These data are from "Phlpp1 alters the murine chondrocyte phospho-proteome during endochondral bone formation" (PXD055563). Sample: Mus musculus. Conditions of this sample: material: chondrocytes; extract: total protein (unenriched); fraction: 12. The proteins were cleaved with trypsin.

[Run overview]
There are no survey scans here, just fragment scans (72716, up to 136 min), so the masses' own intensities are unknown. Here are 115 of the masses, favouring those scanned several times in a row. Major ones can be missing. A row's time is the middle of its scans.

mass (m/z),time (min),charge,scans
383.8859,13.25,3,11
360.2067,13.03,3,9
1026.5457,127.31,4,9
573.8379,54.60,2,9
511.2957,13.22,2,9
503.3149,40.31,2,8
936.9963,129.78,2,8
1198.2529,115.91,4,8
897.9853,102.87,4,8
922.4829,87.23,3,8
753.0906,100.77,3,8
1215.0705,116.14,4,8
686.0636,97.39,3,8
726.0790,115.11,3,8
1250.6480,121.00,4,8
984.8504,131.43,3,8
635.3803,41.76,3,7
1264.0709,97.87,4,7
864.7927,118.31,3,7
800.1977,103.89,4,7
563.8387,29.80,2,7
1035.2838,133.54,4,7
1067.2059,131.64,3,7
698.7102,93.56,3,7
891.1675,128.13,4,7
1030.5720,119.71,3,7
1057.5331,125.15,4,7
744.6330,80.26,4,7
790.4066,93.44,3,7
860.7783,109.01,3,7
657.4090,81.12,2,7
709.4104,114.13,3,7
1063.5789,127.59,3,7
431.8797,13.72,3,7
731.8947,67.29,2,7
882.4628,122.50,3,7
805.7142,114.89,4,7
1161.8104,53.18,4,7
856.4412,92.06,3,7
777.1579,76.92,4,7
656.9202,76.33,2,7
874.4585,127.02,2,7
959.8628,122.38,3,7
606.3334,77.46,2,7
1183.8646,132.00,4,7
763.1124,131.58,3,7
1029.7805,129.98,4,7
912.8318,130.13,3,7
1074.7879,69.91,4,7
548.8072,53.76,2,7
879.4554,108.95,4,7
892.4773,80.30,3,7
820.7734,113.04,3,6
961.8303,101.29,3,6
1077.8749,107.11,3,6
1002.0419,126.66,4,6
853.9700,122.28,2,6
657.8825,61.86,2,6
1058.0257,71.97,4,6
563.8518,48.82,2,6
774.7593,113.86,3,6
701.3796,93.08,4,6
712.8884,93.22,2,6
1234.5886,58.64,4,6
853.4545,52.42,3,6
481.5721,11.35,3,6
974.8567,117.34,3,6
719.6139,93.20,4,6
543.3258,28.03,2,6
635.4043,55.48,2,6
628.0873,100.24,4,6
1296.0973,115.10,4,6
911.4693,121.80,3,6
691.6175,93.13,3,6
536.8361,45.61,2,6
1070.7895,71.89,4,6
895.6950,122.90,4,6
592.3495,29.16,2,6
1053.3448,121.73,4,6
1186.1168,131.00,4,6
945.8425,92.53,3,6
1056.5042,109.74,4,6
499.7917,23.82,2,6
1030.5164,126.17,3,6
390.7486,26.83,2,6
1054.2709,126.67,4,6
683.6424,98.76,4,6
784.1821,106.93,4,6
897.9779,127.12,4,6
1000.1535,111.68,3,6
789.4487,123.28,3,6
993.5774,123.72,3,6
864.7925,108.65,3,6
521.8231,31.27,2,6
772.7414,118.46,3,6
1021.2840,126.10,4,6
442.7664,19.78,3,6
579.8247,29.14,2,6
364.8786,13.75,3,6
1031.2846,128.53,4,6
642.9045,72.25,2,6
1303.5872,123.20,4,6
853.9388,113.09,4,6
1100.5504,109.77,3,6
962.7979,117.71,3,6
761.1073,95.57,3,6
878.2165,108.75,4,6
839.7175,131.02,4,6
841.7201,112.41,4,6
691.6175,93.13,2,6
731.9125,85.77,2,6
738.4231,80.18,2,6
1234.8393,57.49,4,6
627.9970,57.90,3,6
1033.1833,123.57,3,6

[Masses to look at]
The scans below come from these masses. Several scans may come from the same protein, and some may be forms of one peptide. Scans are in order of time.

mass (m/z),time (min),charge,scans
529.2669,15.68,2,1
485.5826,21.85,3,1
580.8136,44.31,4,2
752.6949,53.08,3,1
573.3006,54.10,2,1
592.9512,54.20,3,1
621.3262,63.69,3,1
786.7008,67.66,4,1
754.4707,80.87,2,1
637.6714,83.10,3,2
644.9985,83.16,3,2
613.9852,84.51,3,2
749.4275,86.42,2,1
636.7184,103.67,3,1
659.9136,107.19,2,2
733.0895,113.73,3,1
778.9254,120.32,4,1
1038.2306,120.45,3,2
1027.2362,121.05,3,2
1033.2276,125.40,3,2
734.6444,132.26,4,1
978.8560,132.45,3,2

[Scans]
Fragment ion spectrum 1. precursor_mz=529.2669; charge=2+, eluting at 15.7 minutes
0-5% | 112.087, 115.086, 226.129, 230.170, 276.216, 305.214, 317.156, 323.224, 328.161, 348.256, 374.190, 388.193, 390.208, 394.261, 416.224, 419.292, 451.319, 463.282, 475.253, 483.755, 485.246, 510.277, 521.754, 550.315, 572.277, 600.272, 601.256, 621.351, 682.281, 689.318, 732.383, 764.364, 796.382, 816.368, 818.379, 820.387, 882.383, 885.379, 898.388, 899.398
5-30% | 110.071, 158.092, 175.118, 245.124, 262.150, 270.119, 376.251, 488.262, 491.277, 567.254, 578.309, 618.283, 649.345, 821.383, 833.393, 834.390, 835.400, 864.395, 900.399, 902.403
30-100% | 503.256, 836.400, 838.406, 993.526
Proposed sequence: (+304.21)-AN(+0.98)SAM(+15.99)SR
Match confidence: firm
Matched peaks:
112.087	imm. R-NH3
158.092	y1-NH3
175.118	y1
245.124	y2-NH3
262.150	y2
305.214	tag ion
348.256	a1
376.251	b1
416.224	y4-CH4SO
463.282	a2
491.277	b2
503.256	y5-CH4SO
550.315	a3
567.254	y5
578.309	b3
618.283	y6-CH4SO
621.351	a4
649.345	b4
682.281	y6
732.383	b5-CH4SO
796.382	b5

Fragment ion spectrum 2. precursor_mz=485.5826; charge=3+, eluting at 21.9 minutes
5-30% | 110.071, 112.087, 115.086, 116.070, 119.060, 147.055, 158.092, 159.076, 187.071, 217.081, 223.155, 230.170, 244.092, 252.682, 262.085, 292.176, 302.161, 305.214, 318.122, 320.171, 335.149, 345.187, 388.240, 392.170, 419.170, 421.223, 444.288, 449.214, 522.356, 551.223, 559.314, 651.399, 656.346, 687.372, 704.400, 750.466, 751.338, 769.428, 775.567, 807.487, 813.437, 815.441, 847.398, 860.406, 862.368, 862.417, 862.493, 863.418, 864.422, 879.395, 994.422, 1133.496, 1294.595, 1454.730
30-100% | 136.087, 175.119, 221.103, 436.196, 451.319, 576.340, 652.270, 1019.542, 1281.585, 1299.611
Proposed sequence: (+304.21)-RDQVTDTC(+57.02)R
Match confidence: firm
Matched peaks:
112.087	imm. R-NH3
158.092	y1-NH3
175.119	y1
217.081	int. TD
244.092	int. DQ
262.085	int. TC(+57.02)
305.214	tag ion
318.122	y2-NH3
335.149	y2
419.170	y3-NH3
436.196	y3
551.223	y4
559.314	b2-NH3
576.340	b2
652.270	y5
687.372	b3-NH3
704.400	b3
751.338	y6
862.368	y7-NH3
879.395	y7
994.422	y8
1019.542	b6
1454.730	parent

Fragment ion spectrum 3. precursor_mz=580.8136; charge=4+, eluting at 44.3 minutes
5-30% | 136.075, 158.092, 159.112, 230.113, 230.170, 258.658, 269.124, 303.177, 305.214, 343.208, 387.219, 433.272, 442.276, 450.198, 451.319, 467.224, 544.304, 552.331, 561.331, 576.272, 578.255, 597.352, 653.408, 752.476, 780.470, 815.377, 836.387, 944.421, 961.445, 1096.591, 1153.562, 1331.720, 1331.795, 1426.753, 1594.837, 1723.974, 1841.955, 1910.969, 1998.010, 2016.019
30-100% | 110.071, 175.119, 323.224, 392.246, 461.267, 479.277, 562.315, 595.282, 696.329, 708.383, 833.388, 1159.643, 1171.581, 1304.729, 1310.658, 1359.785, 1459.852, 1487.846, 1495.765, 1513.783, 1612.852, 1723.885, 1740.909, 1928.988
Proposed sequence: (+304.21)-SSTQVSVRPLQHTQYER
Match confidence: firm
Matched peaks:
110.071	imm. H
136.075	imm. Y
158.092	y1-NH3
175.119	y1
230.113	int. TQ
305.214	tag ion
343.208	int. SVR
392.246	b1
442.276	int. VSVR
450.198	y3-NH3
461.267	b2-H2O
467.224	y3
479.277	b2
552.331	a3
562.315	b3-H2O
578.255	y4-NH3
595.282	y4
696.329	y5
708.383	b4
815.377	y6-H2O
833.388	y6
944.421	y7-NH3
961.445	y7
1153.562	y9-H2O
1171.581	y9
1310.658	y10-NH3
1331.795	a10
1359.785	b10
1426.753	y11
1459.852	a11
1487.846	b11
1495.765	y12-H2O
1513.783	y12
1594.837	y13-H2O
1612.852	y13
1723.885	y14-NH3
1740.909	y14
1841.955	y15
1910.969	y16-H2O
1928.988	y16

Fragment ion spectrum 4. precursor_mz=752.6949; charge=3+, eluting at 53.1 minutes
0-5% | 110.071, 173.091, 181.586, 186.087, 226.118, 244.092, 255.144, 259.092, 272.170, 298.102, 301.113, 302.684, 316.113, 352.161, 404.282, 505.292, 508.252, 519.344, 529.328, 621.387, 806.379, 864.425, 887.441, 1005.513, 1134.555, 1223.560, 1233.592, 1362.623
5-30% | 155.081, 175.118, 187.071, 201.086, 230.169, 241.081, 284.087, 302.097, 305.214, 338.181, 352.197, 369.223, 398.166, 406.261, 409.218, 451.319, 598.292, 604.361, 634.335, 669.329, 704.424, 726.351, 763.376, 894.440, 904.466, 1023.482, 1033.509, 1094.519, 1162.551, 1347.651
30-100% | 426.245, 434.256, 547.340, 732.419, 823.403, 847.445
Proposed sequence: (+304.21)-ELGQDGEEAEAPGAGDGPPR
Match confidence: firm
Matched peaks:
155.081	int. PG
173.091	int. EA-CO
175.118	y1
186.087	int. GQ
187.071	int. GE
201.086	int. EA
226.118	int. APG
241.081	int. EE-H2O
244.092	int. QD
255.144	y2-NH3
259.092	int. EE
272.170	y2
284.087	int. DGE-H2O
298.102	int. GEE-H2O
301.113	int. GQD
302.097	int. DGE
305.214	tag ion
316.113	int. GEE
352.197	y3-NH3
369.223	y3
398.166	int. PGAGD
406.261	a1
409.218	y4-NH3
426.245	y4
434.256	b1
519.344	a2
529.328	b2-H2O
547.340	b2
598.292	y6
604.361	b3
669.329	y7
704.424	a4
726.351	y8
732.419	b4
806.379	y9-NH3
823.403	y9
847.445	b5
887.441	b6-NH3
894.440	y10
904.466	b6
1005.513	a7
1023.482	y11
1033.509	b7
1094.519	y12
1134.555	a8
1162.551	b8
1223.560	y13
1233.592	b9
1362.623	b10

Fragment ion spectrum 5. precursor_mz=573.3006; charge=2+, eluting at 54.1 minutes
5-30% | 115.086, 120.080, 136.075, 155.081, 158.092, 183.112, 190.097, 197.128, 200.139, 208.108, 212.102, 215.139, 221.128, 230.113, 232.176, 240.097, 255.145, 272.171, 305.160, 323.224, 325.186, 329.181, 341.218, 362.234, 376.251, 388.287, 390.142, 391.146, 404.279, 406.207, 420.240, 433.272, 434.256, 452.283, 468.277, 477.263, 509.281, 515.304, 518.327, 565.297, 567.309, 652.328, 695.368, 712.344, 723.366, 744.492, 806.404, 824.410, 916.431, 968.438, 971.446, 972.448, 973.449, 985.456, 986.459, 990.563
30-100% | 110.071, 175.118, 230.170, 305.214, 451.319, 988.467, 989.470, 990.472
Proposed sequence: (+304.21)-EMSATFR
Match confidence: firm
Matched peaks:
120.080	imm. F
158.092	y1-NH3
175.118	y1
305.160	y2-NH3
305.214	tag ion
406.207	y3-NH3
434.256	b1
565.297	b2
652.328	b3
695.368	a4
712.344	y6
723.366	b4
806.404	b5-H2O
824.410	b5

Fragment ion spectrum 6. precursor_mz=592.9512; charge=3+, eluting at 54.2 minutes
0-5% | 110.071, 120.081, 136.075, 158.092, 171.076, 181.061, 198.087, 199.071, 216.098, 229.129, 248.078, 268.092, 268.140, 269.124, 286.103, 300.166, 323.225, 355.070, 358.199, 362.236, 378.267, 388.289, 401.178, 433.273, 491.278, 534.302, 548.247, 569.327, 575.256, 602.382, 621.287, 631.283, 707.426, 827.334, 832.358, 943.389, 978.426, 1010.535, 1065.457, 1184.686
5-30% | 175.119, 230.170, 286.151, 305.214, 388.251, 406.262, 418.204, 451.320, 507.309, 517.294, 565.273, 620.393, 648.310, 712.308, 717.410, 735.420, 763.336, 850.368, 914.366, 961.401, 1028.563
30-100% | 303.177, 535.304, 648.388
Proposed sequence: (+304.21)-TELSQSDM(+15.99)FDQR
Match confidence: firm
Matched peaks:
120.081	imm. F
158.092	y1-NH3
175.119	y1
198.087	int. SQ-H2O
216.098	int. SQ
286.151	y2-NH3
303.177	y2
305.214	tag ion
378.267	a1
401.178	y3-NH3
406.262	b1
418.204	y3
507.309	a2
517.294	b2-H2O
535.304	b2
548.247	y4-NH3
565.273	y4
620.393	a3
648.310	y5-CH4SO
648.388	b3
707.426	a4
712.308	y5
717.410	b4-H2O
735.420	b4
763.336	y6-CH4SO
827.334	y6
850.368	y7-CH4SO
914.366	y7
978.426	y8-CH4SO
1065.457	y9-CH4SO

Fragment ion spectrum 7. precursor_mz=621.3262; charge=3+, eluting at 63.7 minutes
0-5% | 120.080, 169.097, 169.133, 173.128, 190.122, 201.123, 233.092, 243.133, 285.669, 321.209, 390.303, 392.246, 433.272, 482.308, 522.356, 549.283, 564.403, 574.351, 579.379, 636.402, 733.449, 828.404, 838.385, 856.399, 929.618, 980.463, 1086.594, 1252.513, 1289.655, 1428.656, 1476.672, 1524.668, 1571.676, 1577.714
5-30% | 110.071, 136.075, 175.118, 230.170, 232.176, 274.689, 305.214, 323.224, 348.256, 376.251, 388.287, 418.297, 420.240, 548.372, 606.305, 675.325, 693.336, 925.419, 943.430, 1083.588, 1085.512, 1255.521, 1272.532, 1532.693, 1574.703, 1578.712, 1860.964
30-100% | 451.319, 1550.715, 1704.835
Proposed sequence: (+304.21)-DEGSYSLEEPK(+304.21)
Match confidence: firm
Matched peaks:
136.075	imm. Y
274.689	y2^2
305.214	tag ion
392.246	a1
420.240	b1
451.319	y1
548.372	y2
549.283	b2
606.305	b3
675.325	b4-H2O
693.336	b4
828.404	a5
838.385	b5-H2O
856.399	b5
925.419	b6-H2O
943.430	b6

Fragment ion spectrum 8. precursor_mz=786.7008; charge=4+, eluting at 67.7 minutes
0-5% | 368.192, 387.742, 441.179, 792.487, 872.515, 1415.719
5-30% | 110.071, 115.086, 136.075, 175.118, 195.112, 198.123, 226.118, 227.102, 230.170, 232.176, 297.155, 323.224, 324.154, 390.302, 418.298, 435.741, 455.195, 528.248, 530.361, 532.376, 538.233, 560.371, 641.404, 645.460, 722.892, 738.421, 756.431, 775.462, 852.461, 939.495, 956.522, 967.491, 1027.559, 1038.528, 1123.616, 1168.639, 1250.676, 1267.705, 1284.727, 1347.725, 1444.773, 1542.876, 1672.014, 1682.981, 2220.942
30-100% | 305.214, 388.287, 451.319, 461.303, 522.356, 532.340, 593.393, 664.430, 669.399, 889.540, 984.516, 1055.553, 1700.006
Proposed sequence: (+304.21)-INHSNNAIVK(+304.21)PPEMTPQAAAK(+304.21)
Match confidence: firm
Matched peaks:
110.071	imm. H
195.112	int. PP
198.123	int. PQ-CO
226.118	int. PQ
227.102	int. PE
297.155	int. PQA
305.214	tag ion
324.154	int. PPE
368.192	int. PQAA
390.302	a1
418.298	b1
435.741	b5^2
451.319	y1
455.195	int. PPEM
522.356	y2
530.361	int. K(+304.21)P
532.340	b2
532.376	int. VK(+304.21)
593.393	y3
641.404	a3
645.460	int. IVK(+304.21)
664.430	y4
669.399	b3
722.892	y11^2
738.421	b4-H2O
756.431	b4
775.462	y5-NH3
792.487	y5
852.461	b5-H2O
872.515	y6-NH3
889.540	y6
956.522	a6
967.491	b6-NH3
984.516	b6
1027.559	a7
1038.528	b7-NH3
1055.553	b7
1168.639	b8
1250.676	y9
1267.705	b9
1347.725	y10
1444.773	y11
1672.014	a10
1682.981	b10-NH3
1700.006	b10

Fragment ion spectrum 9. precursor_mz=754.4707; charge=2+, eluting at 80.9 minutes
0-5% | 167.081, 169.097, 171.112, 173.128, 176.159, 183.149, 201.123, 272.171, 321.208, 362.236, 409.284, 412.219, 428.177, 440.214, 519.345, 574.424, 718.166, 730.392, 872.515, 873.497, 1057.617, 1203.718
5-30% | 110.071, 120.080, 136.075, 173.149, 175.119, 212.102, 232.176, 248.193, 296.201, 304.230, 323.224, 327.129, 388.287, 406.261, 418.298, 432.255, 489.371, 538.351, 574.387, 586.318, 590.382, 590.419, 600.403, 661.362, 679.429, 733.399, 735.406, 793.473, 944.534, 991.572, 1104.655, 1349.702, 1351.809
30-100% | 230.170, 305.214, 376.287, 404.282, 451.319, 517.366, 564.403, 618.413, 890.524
Proposed sequence: (+304.21)-VLTPNDLK(+304.21)
Match confidence: firm
Matched peaks:
212.102	int. PN
305.214	tag ion
327.129	int. PND
376.287	a1
404.282	b1
428.177	int. TPND
440.214	int. PNDL
451.319	y1
489.371	a2
517.366	b2
564.403	y2
590.419	a3
600.403	b3-H2O
618.413	b3
679.429	y3
793.473	y4
872.515	y5-H2O
873.497	y5-NH3
890.524	y5
944.534	b6
991.572	y6
1057.617	b7
1104.655	y7

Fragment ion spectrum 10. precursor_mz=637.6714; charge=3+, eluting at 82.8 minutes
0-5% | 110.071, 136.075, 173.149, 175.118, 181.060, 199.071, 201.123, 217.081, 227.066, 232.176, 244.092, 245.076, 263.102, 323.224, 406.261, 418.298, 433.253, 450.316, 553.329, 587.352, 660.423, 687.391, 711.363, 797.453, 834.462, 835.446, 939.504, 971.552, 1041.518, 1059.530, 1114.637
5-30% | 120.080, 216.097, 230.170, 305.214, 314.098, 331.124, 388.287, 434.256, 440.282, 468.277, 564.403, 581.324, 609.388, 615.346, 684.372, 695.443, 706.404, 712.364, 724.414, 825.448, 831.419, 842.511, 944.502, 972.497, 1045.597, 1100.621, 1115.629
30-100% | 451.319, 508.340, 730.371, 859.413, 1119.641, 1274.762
Proposed sequence: (+304.21)-YFDEISQDTGK(+304.21)
Match confidence: firm
Matched peaks:
120.080	imm. F
136.075	imm. Y
199.071	int. DT-H2O
201.123	int. IS
216.097	int. SQ
217.081	int. DT
227.066	int. DE-H2O
244.092	int. QD
245.076	int. DE
263.102	int. FD
305.214	tag ion
331.124	int. SQD
440.282	a1
451.319	y1
468.277	b1
508.340	y2
587.352	a2
609.388	y3
615.346	b2
706.404	y4-H2O
712.364	b3-H2O
724.414	y4
730.371	b3
831.419	a4
834.462	y5-H2O
835.446	y5-NH3
859.413	b4
939.504	y6
944.502	a5
972.497	b5
1041.518	b6-H2O
1059.530	b6

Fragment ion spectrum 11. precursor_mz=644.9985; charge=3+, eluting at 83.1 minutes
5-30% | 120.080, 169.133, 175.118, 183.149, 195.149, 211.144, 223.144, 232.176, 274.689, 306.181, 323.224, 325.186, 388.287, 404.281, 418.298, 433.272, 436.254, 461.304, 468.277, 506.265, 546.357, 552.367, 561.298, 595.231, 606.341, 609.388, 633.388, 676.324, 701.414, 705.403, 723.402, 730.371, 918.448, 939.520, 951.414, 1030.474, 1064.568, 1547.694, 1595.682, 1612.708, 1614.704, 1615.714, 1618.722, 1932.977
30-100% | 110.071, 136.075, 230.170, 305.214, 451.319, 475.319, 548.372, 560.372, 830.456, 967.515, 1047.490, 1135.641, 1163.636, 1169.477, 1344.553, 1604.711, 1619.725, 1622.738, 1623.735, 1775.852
Proposed sequence: not identified

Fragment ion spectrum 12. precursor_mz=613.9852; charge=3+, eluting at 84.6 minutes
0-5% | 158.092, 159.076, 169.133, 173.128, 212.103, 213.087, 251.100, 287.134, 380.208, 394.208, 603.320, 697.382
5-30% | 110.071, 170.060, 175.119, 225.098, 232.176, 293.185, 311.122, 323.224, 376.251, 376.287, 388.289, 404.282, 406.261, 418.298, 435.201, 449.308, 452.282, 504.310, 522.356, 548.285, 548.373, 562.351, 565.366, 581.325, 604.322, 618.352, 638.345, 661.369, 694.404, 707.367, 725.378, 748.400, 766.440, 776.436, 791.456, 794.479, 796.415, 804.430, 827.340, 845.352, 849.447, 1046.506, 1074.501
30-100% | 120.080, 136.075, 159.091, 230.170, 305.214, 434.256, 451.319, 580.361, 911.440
Proposed sequence: (+304.21)-EFGSADYWEK(+304.21)
Match confidence: firm
Matched peaks:
120.080	imm. F
136.075	imm. Y
159.076	int. SA
159.091	imm. W
305.214	tag ion
406.261	a1
434.256	b1
451.319	y1
562.351	y2-H2O
580.361	y2
581.325	b2
638.345	b3
697.382	a4
707.367	b4-H2O
725.378	b4
766.440	y3
796.415	b5
911.440	b6
1046.506	a7
1074.501	b7

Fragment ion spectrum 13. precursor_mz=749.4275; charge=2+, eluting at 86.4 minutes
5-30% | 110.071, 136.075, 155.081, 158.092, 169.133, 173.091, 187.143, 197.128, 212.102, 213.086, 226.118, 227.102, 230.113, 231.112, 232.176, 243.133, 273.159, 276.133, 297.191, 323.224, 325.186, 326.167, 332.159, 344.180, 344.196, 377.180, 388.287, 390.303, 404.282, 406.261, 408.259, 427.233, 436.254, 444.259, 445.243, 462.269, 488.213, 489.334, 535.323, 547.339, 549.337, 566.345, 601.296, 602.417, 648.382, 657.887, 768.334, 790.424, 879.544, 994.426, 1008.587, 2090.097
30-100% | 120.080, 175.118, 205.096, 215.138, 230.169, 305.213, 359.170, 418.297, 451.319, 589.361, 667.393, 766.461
Proposed sequence: FGATLEIVTDK(+304.21)
Match confidence: firm
Matched peaks:
120.080	imm. F
205.096	b2
212.102	int. GAT-H2O
230.113	int. GAT
276.133	b3
305.213	tag ion
344.180	int. TLE
359.170	b4-H2O
377.180	b4
451.319	y1
566.345	y2
601.296	b6-H2O
667.393	y3
766.461	y4
879.544	y5
1008.587	y6

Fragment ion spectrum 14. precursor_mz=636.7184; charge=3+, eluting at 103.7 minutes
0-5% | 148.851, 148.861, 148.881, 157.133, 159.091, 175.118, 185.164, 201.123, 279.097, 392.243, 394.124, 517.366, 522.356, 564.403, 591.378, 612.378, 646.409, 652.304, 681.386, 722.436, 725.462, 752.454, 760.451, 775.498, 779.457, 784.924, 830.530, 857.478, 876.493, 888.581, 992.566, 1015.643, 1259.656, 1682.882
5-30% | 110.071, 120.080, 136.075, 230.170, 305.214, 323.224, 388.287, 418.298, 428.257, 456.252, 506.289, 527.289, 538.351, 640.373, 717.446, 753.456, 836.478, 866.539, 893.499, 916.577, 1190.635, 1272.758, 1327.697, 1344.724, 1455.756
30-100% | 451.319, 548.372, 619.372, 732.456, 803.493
Proposed sequence: (+304.21)-SNLLALVGGGSSPK(+304.21)
Match confidence: firm
Matched peaks:
305.214	tag ion
392.243	b1
451.319	y1
506.289	b2
548.372	y2
591.378	a3
619.372	b3
722.436	y4
732.456	b4
775.498	a5
779.457	y5
803.493	b5
836.478	y6
888.581	a6
893.499	y7
916.577	b6
992.566	y8
1015.643	b7

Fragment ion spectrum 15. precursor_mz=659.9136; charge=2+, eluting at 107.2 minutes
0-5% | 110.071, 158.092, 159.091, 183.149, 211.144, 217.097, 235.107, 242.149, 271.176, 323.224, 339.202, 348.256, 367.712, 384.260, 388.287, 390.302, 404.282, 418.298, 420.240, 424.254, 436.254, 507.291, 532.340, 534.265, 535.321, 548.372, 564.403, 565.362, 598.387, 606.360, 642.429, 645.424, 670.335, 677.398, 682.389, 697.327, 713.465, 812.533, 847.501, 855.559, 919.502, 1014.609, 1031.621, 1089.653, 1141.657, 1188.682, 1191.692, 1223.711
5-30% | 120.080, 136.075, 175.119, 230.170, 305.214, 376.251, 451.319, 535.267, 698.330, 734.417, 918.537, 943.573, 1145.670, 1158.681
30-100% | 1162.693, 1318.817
Proposed sequence: (+304.21)-AMVAGLALLR
Match confidence: firm
Matched peaks:
158.092	y1-NH3
175.119	y1
271.176	y2-NH3
305.214	tag ion
348.256	a1
376.251	b1
384.260	y3-NH3
507.291	b2
606.360	b3
642.429	y6
677.398	b4
713.465	y7
734.417	b5
812.533	y8
847.501	b6
918.537	b7
943.573	y9
1031.621	b8
1318.817	parent

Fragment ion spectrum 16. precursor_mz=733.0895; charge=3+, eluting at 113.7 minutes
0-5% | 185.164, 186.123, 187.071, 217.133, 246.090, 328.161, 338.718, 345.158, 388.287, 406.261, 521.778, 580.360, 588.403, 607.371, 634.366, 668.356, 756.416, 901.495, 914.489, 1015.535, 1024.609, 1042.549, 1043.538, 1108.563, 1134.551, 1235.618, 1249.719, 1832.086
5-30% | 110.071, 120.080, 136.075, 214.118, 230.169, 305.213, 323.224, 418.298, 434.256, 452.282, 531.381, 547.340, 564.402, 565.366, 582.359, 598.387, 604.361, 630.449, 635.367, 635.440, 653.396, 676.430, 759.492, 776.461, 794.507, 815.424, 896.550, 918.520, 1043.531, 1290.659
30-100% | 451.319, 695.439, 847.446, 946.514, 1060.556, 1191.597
Proposed sequence: (+304.21)-ELGENVNMVLVPFK(+304.21)
Match confidence: firm
Matched peaks:
120.080	imm. F
186.123	int. NV-CO
187.071	int. GE
214.118	int. NV
246.090	int. NM
305.213	tag ion
328.161	int. NVN
345.158	int. VNM
406.261	a1
434.256	b1
451.319	y1
547.340	b2
598.387	y2
604.361	b3
695.439	y3
794.507	y4
847.446	b5
918.520	a6
946.514	b6
1042.549	b7-H2O
1043.531	b7-NH3
1060.556	b7
1191.597	b8
1290.659	b9

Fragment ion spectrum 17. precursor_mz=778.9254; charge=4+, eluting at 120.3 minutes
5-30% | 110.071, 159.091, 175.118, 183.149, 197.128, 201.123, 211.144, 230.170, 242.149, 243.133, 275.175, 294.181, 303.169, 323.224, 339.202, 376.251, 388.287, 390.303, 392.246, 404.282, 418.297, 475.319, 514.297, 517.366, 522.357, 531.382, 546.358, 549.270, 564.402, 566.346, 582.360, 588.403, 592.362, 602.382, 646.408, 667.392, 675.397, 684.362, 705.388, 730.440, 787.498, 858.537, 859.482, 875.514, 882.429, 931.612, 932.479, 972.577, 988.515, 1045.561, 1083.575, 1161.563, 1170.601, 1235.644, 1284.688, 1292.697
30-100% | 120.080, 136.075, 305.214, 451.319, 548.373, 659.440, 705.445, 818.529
Proposed sequence: (+304.21)-SPLQELYNPIQLELSNTAILHQMR
Match confidence: good
Matched peaks:
110.071	imm. H
136.075	imm. Y
175.118	y1
305.214	tag ion
392.246	b1
602.382	b3
684.362	y5
730.440	b4
859.482	b5
1083.575	y9
1170.601	y10

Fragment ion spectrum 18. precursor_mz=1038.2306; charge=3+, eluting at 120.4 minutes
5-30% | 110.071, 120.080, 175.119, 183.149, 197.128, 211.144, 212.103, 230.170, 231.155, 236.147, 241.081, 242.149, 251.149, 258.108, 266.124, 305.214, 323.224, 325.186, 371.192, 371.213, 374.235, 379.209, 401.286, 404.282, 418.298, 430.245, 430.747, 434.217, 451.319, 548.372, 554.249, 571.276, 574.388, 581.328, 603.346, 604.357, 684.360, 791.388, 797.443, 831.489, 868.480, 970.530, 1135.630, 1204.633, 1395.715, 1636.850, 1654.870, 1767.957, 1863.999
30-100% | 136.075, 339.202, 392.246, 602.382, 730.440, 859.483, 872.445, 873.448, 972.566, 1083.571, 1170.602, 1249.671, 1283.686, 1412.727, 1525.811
The same neutral mass as scan 17, at another charge and at about the same time. The peaks in common include scan 17's b1, b3, b4, b5, y1, y5, y9 and y10.
Proposed sequence: (+304.21)-SPLQELYNPIQLELSNTAILHQMR
Match confidence: firm
Matched peaks:
110.071	imm. H
136.075	imm. Y
175.119	y1
183.149	int. PL-CO
211.144	int. PL
212.103	int. NP
242.149	int. LQ
251.149	int. LH
258.108	int. QE
266.124	int. HQ
305.214	tag ion
325.186	int. NPI
339.202	int. PLQ
371.192	int. LQE
379.209	int. LHQ
392.246	b1
434.217	y3
554.249	y4-NH3
571.276	y4
574.388	a3
581.328	int. PLQEL
602.382	b3
684.360	y5
730.440	b4
797.443	y6
831.489	a5
859.483	b5
868.480	y7
972.566	b6
1083.571	y9
1135.630	b7
1170.602	y10
1249.671	b8
1283.686	y11
1412.727	y12
1525.811	y13
1636.850	y14-NH3
1863.999	y16

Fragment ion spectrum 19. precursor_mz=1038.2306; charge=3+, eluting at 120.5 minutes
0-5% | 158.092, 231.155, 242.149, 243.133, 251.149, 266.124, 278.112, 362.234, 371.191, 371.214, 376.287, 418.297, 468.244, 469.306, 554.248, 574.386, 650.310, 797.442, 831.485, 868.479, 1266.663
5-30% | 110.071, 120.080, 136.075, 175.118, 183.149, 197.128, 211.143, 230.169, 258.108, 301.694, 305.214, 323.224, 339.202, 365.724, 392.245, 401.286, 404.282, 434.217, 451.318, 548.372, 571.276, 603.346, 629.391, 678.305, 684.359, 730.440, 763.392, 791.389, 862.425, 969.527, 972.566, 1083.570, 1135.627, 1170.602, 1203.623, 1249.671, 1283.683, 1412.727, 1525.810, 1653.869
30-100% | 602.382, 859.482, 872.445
The same precursor as scan 18 and at about the same time. Recurring here: scan 18's y5, y6, y7, y9, y10, y11, y12 and y13.
Proposed sequence: (+304.21)-SPLQELYNPIQLELSNTAILHQMR
Match confidence: firm
Matched peaks:
110.071	imm. H
136.075	imm. Y
158.092	y1-NH3
175.118	y1
183.149	int. PL-CO
211.143	int. PL
242.149	int. LQ
243.133	int. EL
251.149	int. LH
258.108	int. QE
266.124	int. HQ
278.112	int. YN
305.214	tag ion
339.202	int. PLQ
371.191	int. LQE
392.245	b1
434.217	y3
468.244	int. PLQE
554.248	y4-NH3
571.276	y4
574.386	a3
602.382	b3
684.359	y5
730.440	b4
797.442	y6
831.485	a5
859.482	b5
868.479	y7
969.527	y8
972.566	b6
1083.570	y9
1135.627	b7
1170.602	y10
1249.671	b8
1266.663	y11-NH3
1283.683	y11
1412.727	y12
1525.810	y13
1653.869	y14

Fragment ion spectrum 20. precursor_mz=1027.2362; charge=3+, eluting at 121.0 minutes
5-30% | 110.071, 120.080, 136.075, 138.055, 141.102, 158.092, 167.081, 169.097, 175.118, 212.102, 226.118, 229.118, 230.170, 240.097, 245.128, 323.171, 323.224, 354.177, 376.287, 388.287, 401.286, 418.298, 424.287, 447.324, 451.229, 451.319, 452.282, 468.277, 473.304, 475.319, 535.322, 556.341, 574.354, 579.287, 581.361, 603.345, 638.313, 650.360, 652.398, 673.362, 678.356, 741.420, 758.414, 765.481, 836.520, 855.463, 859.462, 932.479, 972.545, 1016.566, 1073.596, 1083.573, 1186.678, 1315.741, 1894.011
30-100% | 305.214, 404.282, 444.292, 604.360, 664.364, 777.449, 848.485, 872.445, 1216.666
Proposed sequence: (+304.21)-VMELAPAGLPPQQQVPFLSVGGDIGVR
Match confidence: firm
Matched peaks:
120.080	imm. F
158.092	y1-NH3
175.118	y1
226.118	int. PAG
305.214	tag ion
323.171	int. PPQ
354.177	int. PQQ
376.287	a1
404.282	b1
444.292	y4
451.229	int. PPQQ
535.322	b2
579.287	int. PPQQQ
664.364	b3
673.362	y7
678.356	int. PPQQQV
777.449	b4
848.485	b5
859.462	y9
972.545	y10
1016.566	b7
1073.596	b8
1186.678	b9
1216.666	y12
1315.741	y13
1894.011	y18

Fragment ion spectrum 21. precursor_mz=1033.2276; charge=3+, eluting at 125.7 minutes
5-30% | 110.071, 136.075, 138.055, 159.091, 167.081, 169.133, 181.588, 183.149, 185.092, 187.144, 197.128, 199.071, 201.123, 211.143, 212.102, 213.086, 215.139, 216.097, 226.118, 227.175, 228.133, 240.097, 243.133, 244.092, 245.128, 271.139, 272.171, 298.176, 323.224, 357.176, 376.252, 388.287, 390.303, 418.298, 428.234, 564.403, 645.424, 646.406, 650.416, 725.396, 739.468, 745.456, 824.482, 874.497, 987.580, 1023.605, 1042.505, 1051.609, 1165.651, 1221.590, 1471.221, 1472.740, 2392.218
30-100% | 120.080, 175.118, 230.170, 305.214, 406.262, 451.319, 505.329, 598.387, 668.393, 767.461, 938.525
Proposed sequence: (+304.21)-TVYVGNLNSQTTTADQLLEFFK(+304.21)
Match confidence: firm
Matched peaks:
120.080	imm. F
136.075	imm. Y
215.139	int. LE-CO
216.097	int. SQ
227.175	int. LL
228.133	int. NL
243.133	int. LE
244.092	int. DQ
271.139	int. VGN
305.214	tag ion
357.176	int. DQL
406.262	b1
451.319	y1
505.329	b2
598.387	y2
668.393	b3
739.468	a4
745.456	y3
767.461	b4
824.482	b5
874.497	y4
938.525	b6
987.580	y5
1051.609	b7
1165.651	b8

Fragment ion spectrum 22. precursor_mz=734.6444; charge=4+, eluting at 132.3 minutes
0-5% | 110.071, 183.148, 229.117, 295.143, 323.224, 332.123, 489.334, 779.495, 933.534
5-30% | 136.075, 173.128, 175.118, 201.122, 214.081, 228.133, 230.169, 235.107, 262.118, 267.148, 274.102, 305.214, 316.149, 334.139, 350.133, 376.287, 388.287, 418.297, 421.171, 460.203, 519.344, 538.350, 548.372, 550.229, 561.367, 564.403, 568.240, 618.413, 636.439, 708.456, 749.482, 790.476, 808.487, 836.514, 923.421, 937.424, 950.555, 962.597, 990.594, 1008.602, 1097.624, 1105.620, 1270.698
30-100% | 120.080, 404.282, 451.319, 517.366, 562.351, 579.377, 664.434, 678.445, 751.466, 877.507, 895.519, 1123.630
Proposed sequence: (+304.21)-VIFSGSLDFFSDAFFNSAVQK(+304.21) at M+1
Match confidence: firm
Matched peaks:
120.080	imm. F
173.128	int. SL-CO
201.122	int. SL
228.133	int. VQ
229.117	int. LD
235.107	int. FS
262.118	int. FN
267.148	int. FF-CO
274.102	int. SDA
295.143	int. FF
305.214	tag ion
316.149	int. SLD
332.123	int. FSD-H2O
334.139	int. DAF
350.133	int. FSD
376.287	a1
404.282	b1
421.171	int. FSDA
451.319	y1
517.366	b2
561.367	y2-H2O
562.351	y2-NH3
579.377	y2
636.439	a3
664.434	b3
678.445	y3
749.482	y4
751.466	b4
790.476	b5-H2O
808.487	b5
836.514	y5
877.507	b6-H2O
895.519	b6
933.534	y6-NH3
950.555	y6
990.594	b7-H2O
1008.602	b7
1097.624	y7
1105.620	b8-H2O
1123.630	b8
1270.698	b9

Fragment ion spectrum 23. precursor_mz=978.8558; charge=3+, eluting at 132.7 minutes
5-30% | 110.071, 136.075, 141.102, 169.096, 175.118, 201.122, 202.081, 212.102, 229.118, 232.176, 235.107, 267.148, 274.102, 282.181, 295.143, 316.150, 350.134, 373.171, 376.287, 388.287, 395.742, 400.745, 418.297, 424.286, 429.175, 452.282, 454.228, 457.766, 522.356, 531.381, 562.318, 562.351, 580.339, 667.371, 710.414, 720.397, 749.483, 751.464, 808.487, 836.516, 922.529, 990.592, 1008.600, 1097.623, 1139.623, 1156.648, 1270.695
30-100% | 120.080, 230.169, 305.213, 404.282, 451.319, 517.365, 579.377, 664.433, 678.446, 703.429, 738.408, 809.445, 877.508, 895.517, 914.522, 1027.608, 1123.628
Proposed sequence: (+304.21)-VIFSGSLDFFSDAFFNSAVQK(+304.21)
Match confidence: firm
Matched peaks:
120.080	imm. F
201.122	int. SL
202.081	int. NS
229.118	int. LD
235.107	int. FS
267.148	int. FF-CO
274.102	int. SDA
295.143	int. FF
305.213	tag ion
316.150	int. SLD
350.134	int. FSD
373.171	int. GSLD
376.287	a1
404.282	b1
451.319	y1
517.365	b2
562.351	y2-NH3
579.377	y2
664.433	b3
678.446	y3
749.483	y4
751.464	b4
808.487	b5
836.516	y5
877.508	b6-H2O
895.517	b6
990.592	b7-H2O
1008.600	b7
1097.623	y7
1123.628	b8
1270.695	b9

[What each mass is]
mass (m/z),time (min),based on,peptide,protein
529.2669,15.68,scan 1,(+304.21)-AN(+0.98)SAM(+15.99)SR,Chst11
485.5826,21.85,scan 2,(+304.21)-RDQVTDTC(+57.02)R,Chst11
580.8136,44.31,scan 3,(+304.21)-SSTQVSVRPLQHTQYER,Ddost
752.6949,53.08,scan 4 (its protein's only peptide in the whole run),(+304.21)-ELGQDGEEAEAPGAGDGPPR,Nelfe (rests on one peptide)
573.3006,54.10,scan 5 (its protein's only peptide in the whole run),(+304.21)-EMSATFR,Lpar1 (rests on one peptide)
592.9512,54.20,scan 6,(+304.21)-TELSQSDM(+15.99)FDQR,Etf1
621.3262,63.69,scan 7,(+304.21)-DEGSYSLEEPK(+304.21),Sdc1
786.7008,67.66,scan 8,(+304.21)-INHSNNAIVK(+304.21)PPEMTPQAAAK(+304.21),Srek1
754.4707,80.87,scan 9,(+304.21)-VLTPNDLK(+304.21),Chst11
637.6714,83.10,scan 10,(+304.21)-YFDEISQDTGK(+304.21),Etf1
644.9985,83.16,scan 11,unassigned,-
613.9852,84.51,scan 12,(+304.21)-EFGSADYWEK(+304.21),Mettl13
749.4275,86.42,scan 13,FGATLEIVTDK(+304.21),Etf1
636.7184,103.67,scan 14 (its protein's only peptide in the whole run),(+304.21)-SNLLALVGGGSSPK(+304.21),Wdr45 (rests on one peptide)
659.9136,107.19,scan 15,(+304.21)-AMVAGLALLR,Mettl13
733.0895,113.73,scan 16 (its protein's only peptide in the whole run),(+304.21)-ELGENVNMVLVPFK(+304.21),St3gal1 (rests on one peptide)
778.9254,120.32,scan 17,(+304.21)-SPLQELYNPIQLELSNTAILHQMR,Chst11
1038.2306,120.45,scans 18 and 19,(+304.21)-SPLQELYNPIQLELSNTAILHQMR,Chst11
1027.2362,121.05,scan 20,(+304.21)-VMELAPAGLPPQQQVPFLSVGGDIGVR,Mettl13
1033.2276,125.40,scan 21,(+304.21)-TVYVGNLNSQTTTADQLLEFFK(+304.21),Srek1
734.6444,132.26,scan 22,(+304.21)-VIFSGSLDFFSDAFFNSAVQK(+304.21) at M+1,Ddost
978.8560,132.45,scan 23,(+304.21)-VIFSGSLDFFSDAFFNSAVQK(+304.21),Ddost

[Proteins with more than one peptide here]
- Scans 1, 2, 9, 17, 18 and 19: 4 peptides of Carbohydrate sulfotransferase 11 (Chst11, Q9JME2). These scans cover residues 58-97 and 101-108 of its 352 residues.
- Scans 3, 22 and 23: 2 peptides of Dolichyl-diphosphooligosaccharide--protein glycosyltransferase 48 kDa subunit (Ddost, O54734). These scans cover residues 240-260 and 389-405 of its 441 residues.
- Scans 6, 10 and 13: 3 peptides of Eukaryotic peptide chain release factor subunit 1 (Etf1, Q8BWY3). These scans cover residues 234-245, 290-300 and 385-395 of its 437 residues.
- Scans 8 and 21: 2 peptides of Splicing regulatory glutamine/lysine-rich protein 1 (Srek1, Q8BZX4). These scans cover residues 70-91 and 140-160 of its 494 residues.
- Scans 12, 15 and 20: 3 peptides of eEF1A lysine and N-terminal methyltransferase (Mettl13, Q91YR5). These scans cover residues 10-19, 358-384 and 477-486 of its 698 residues.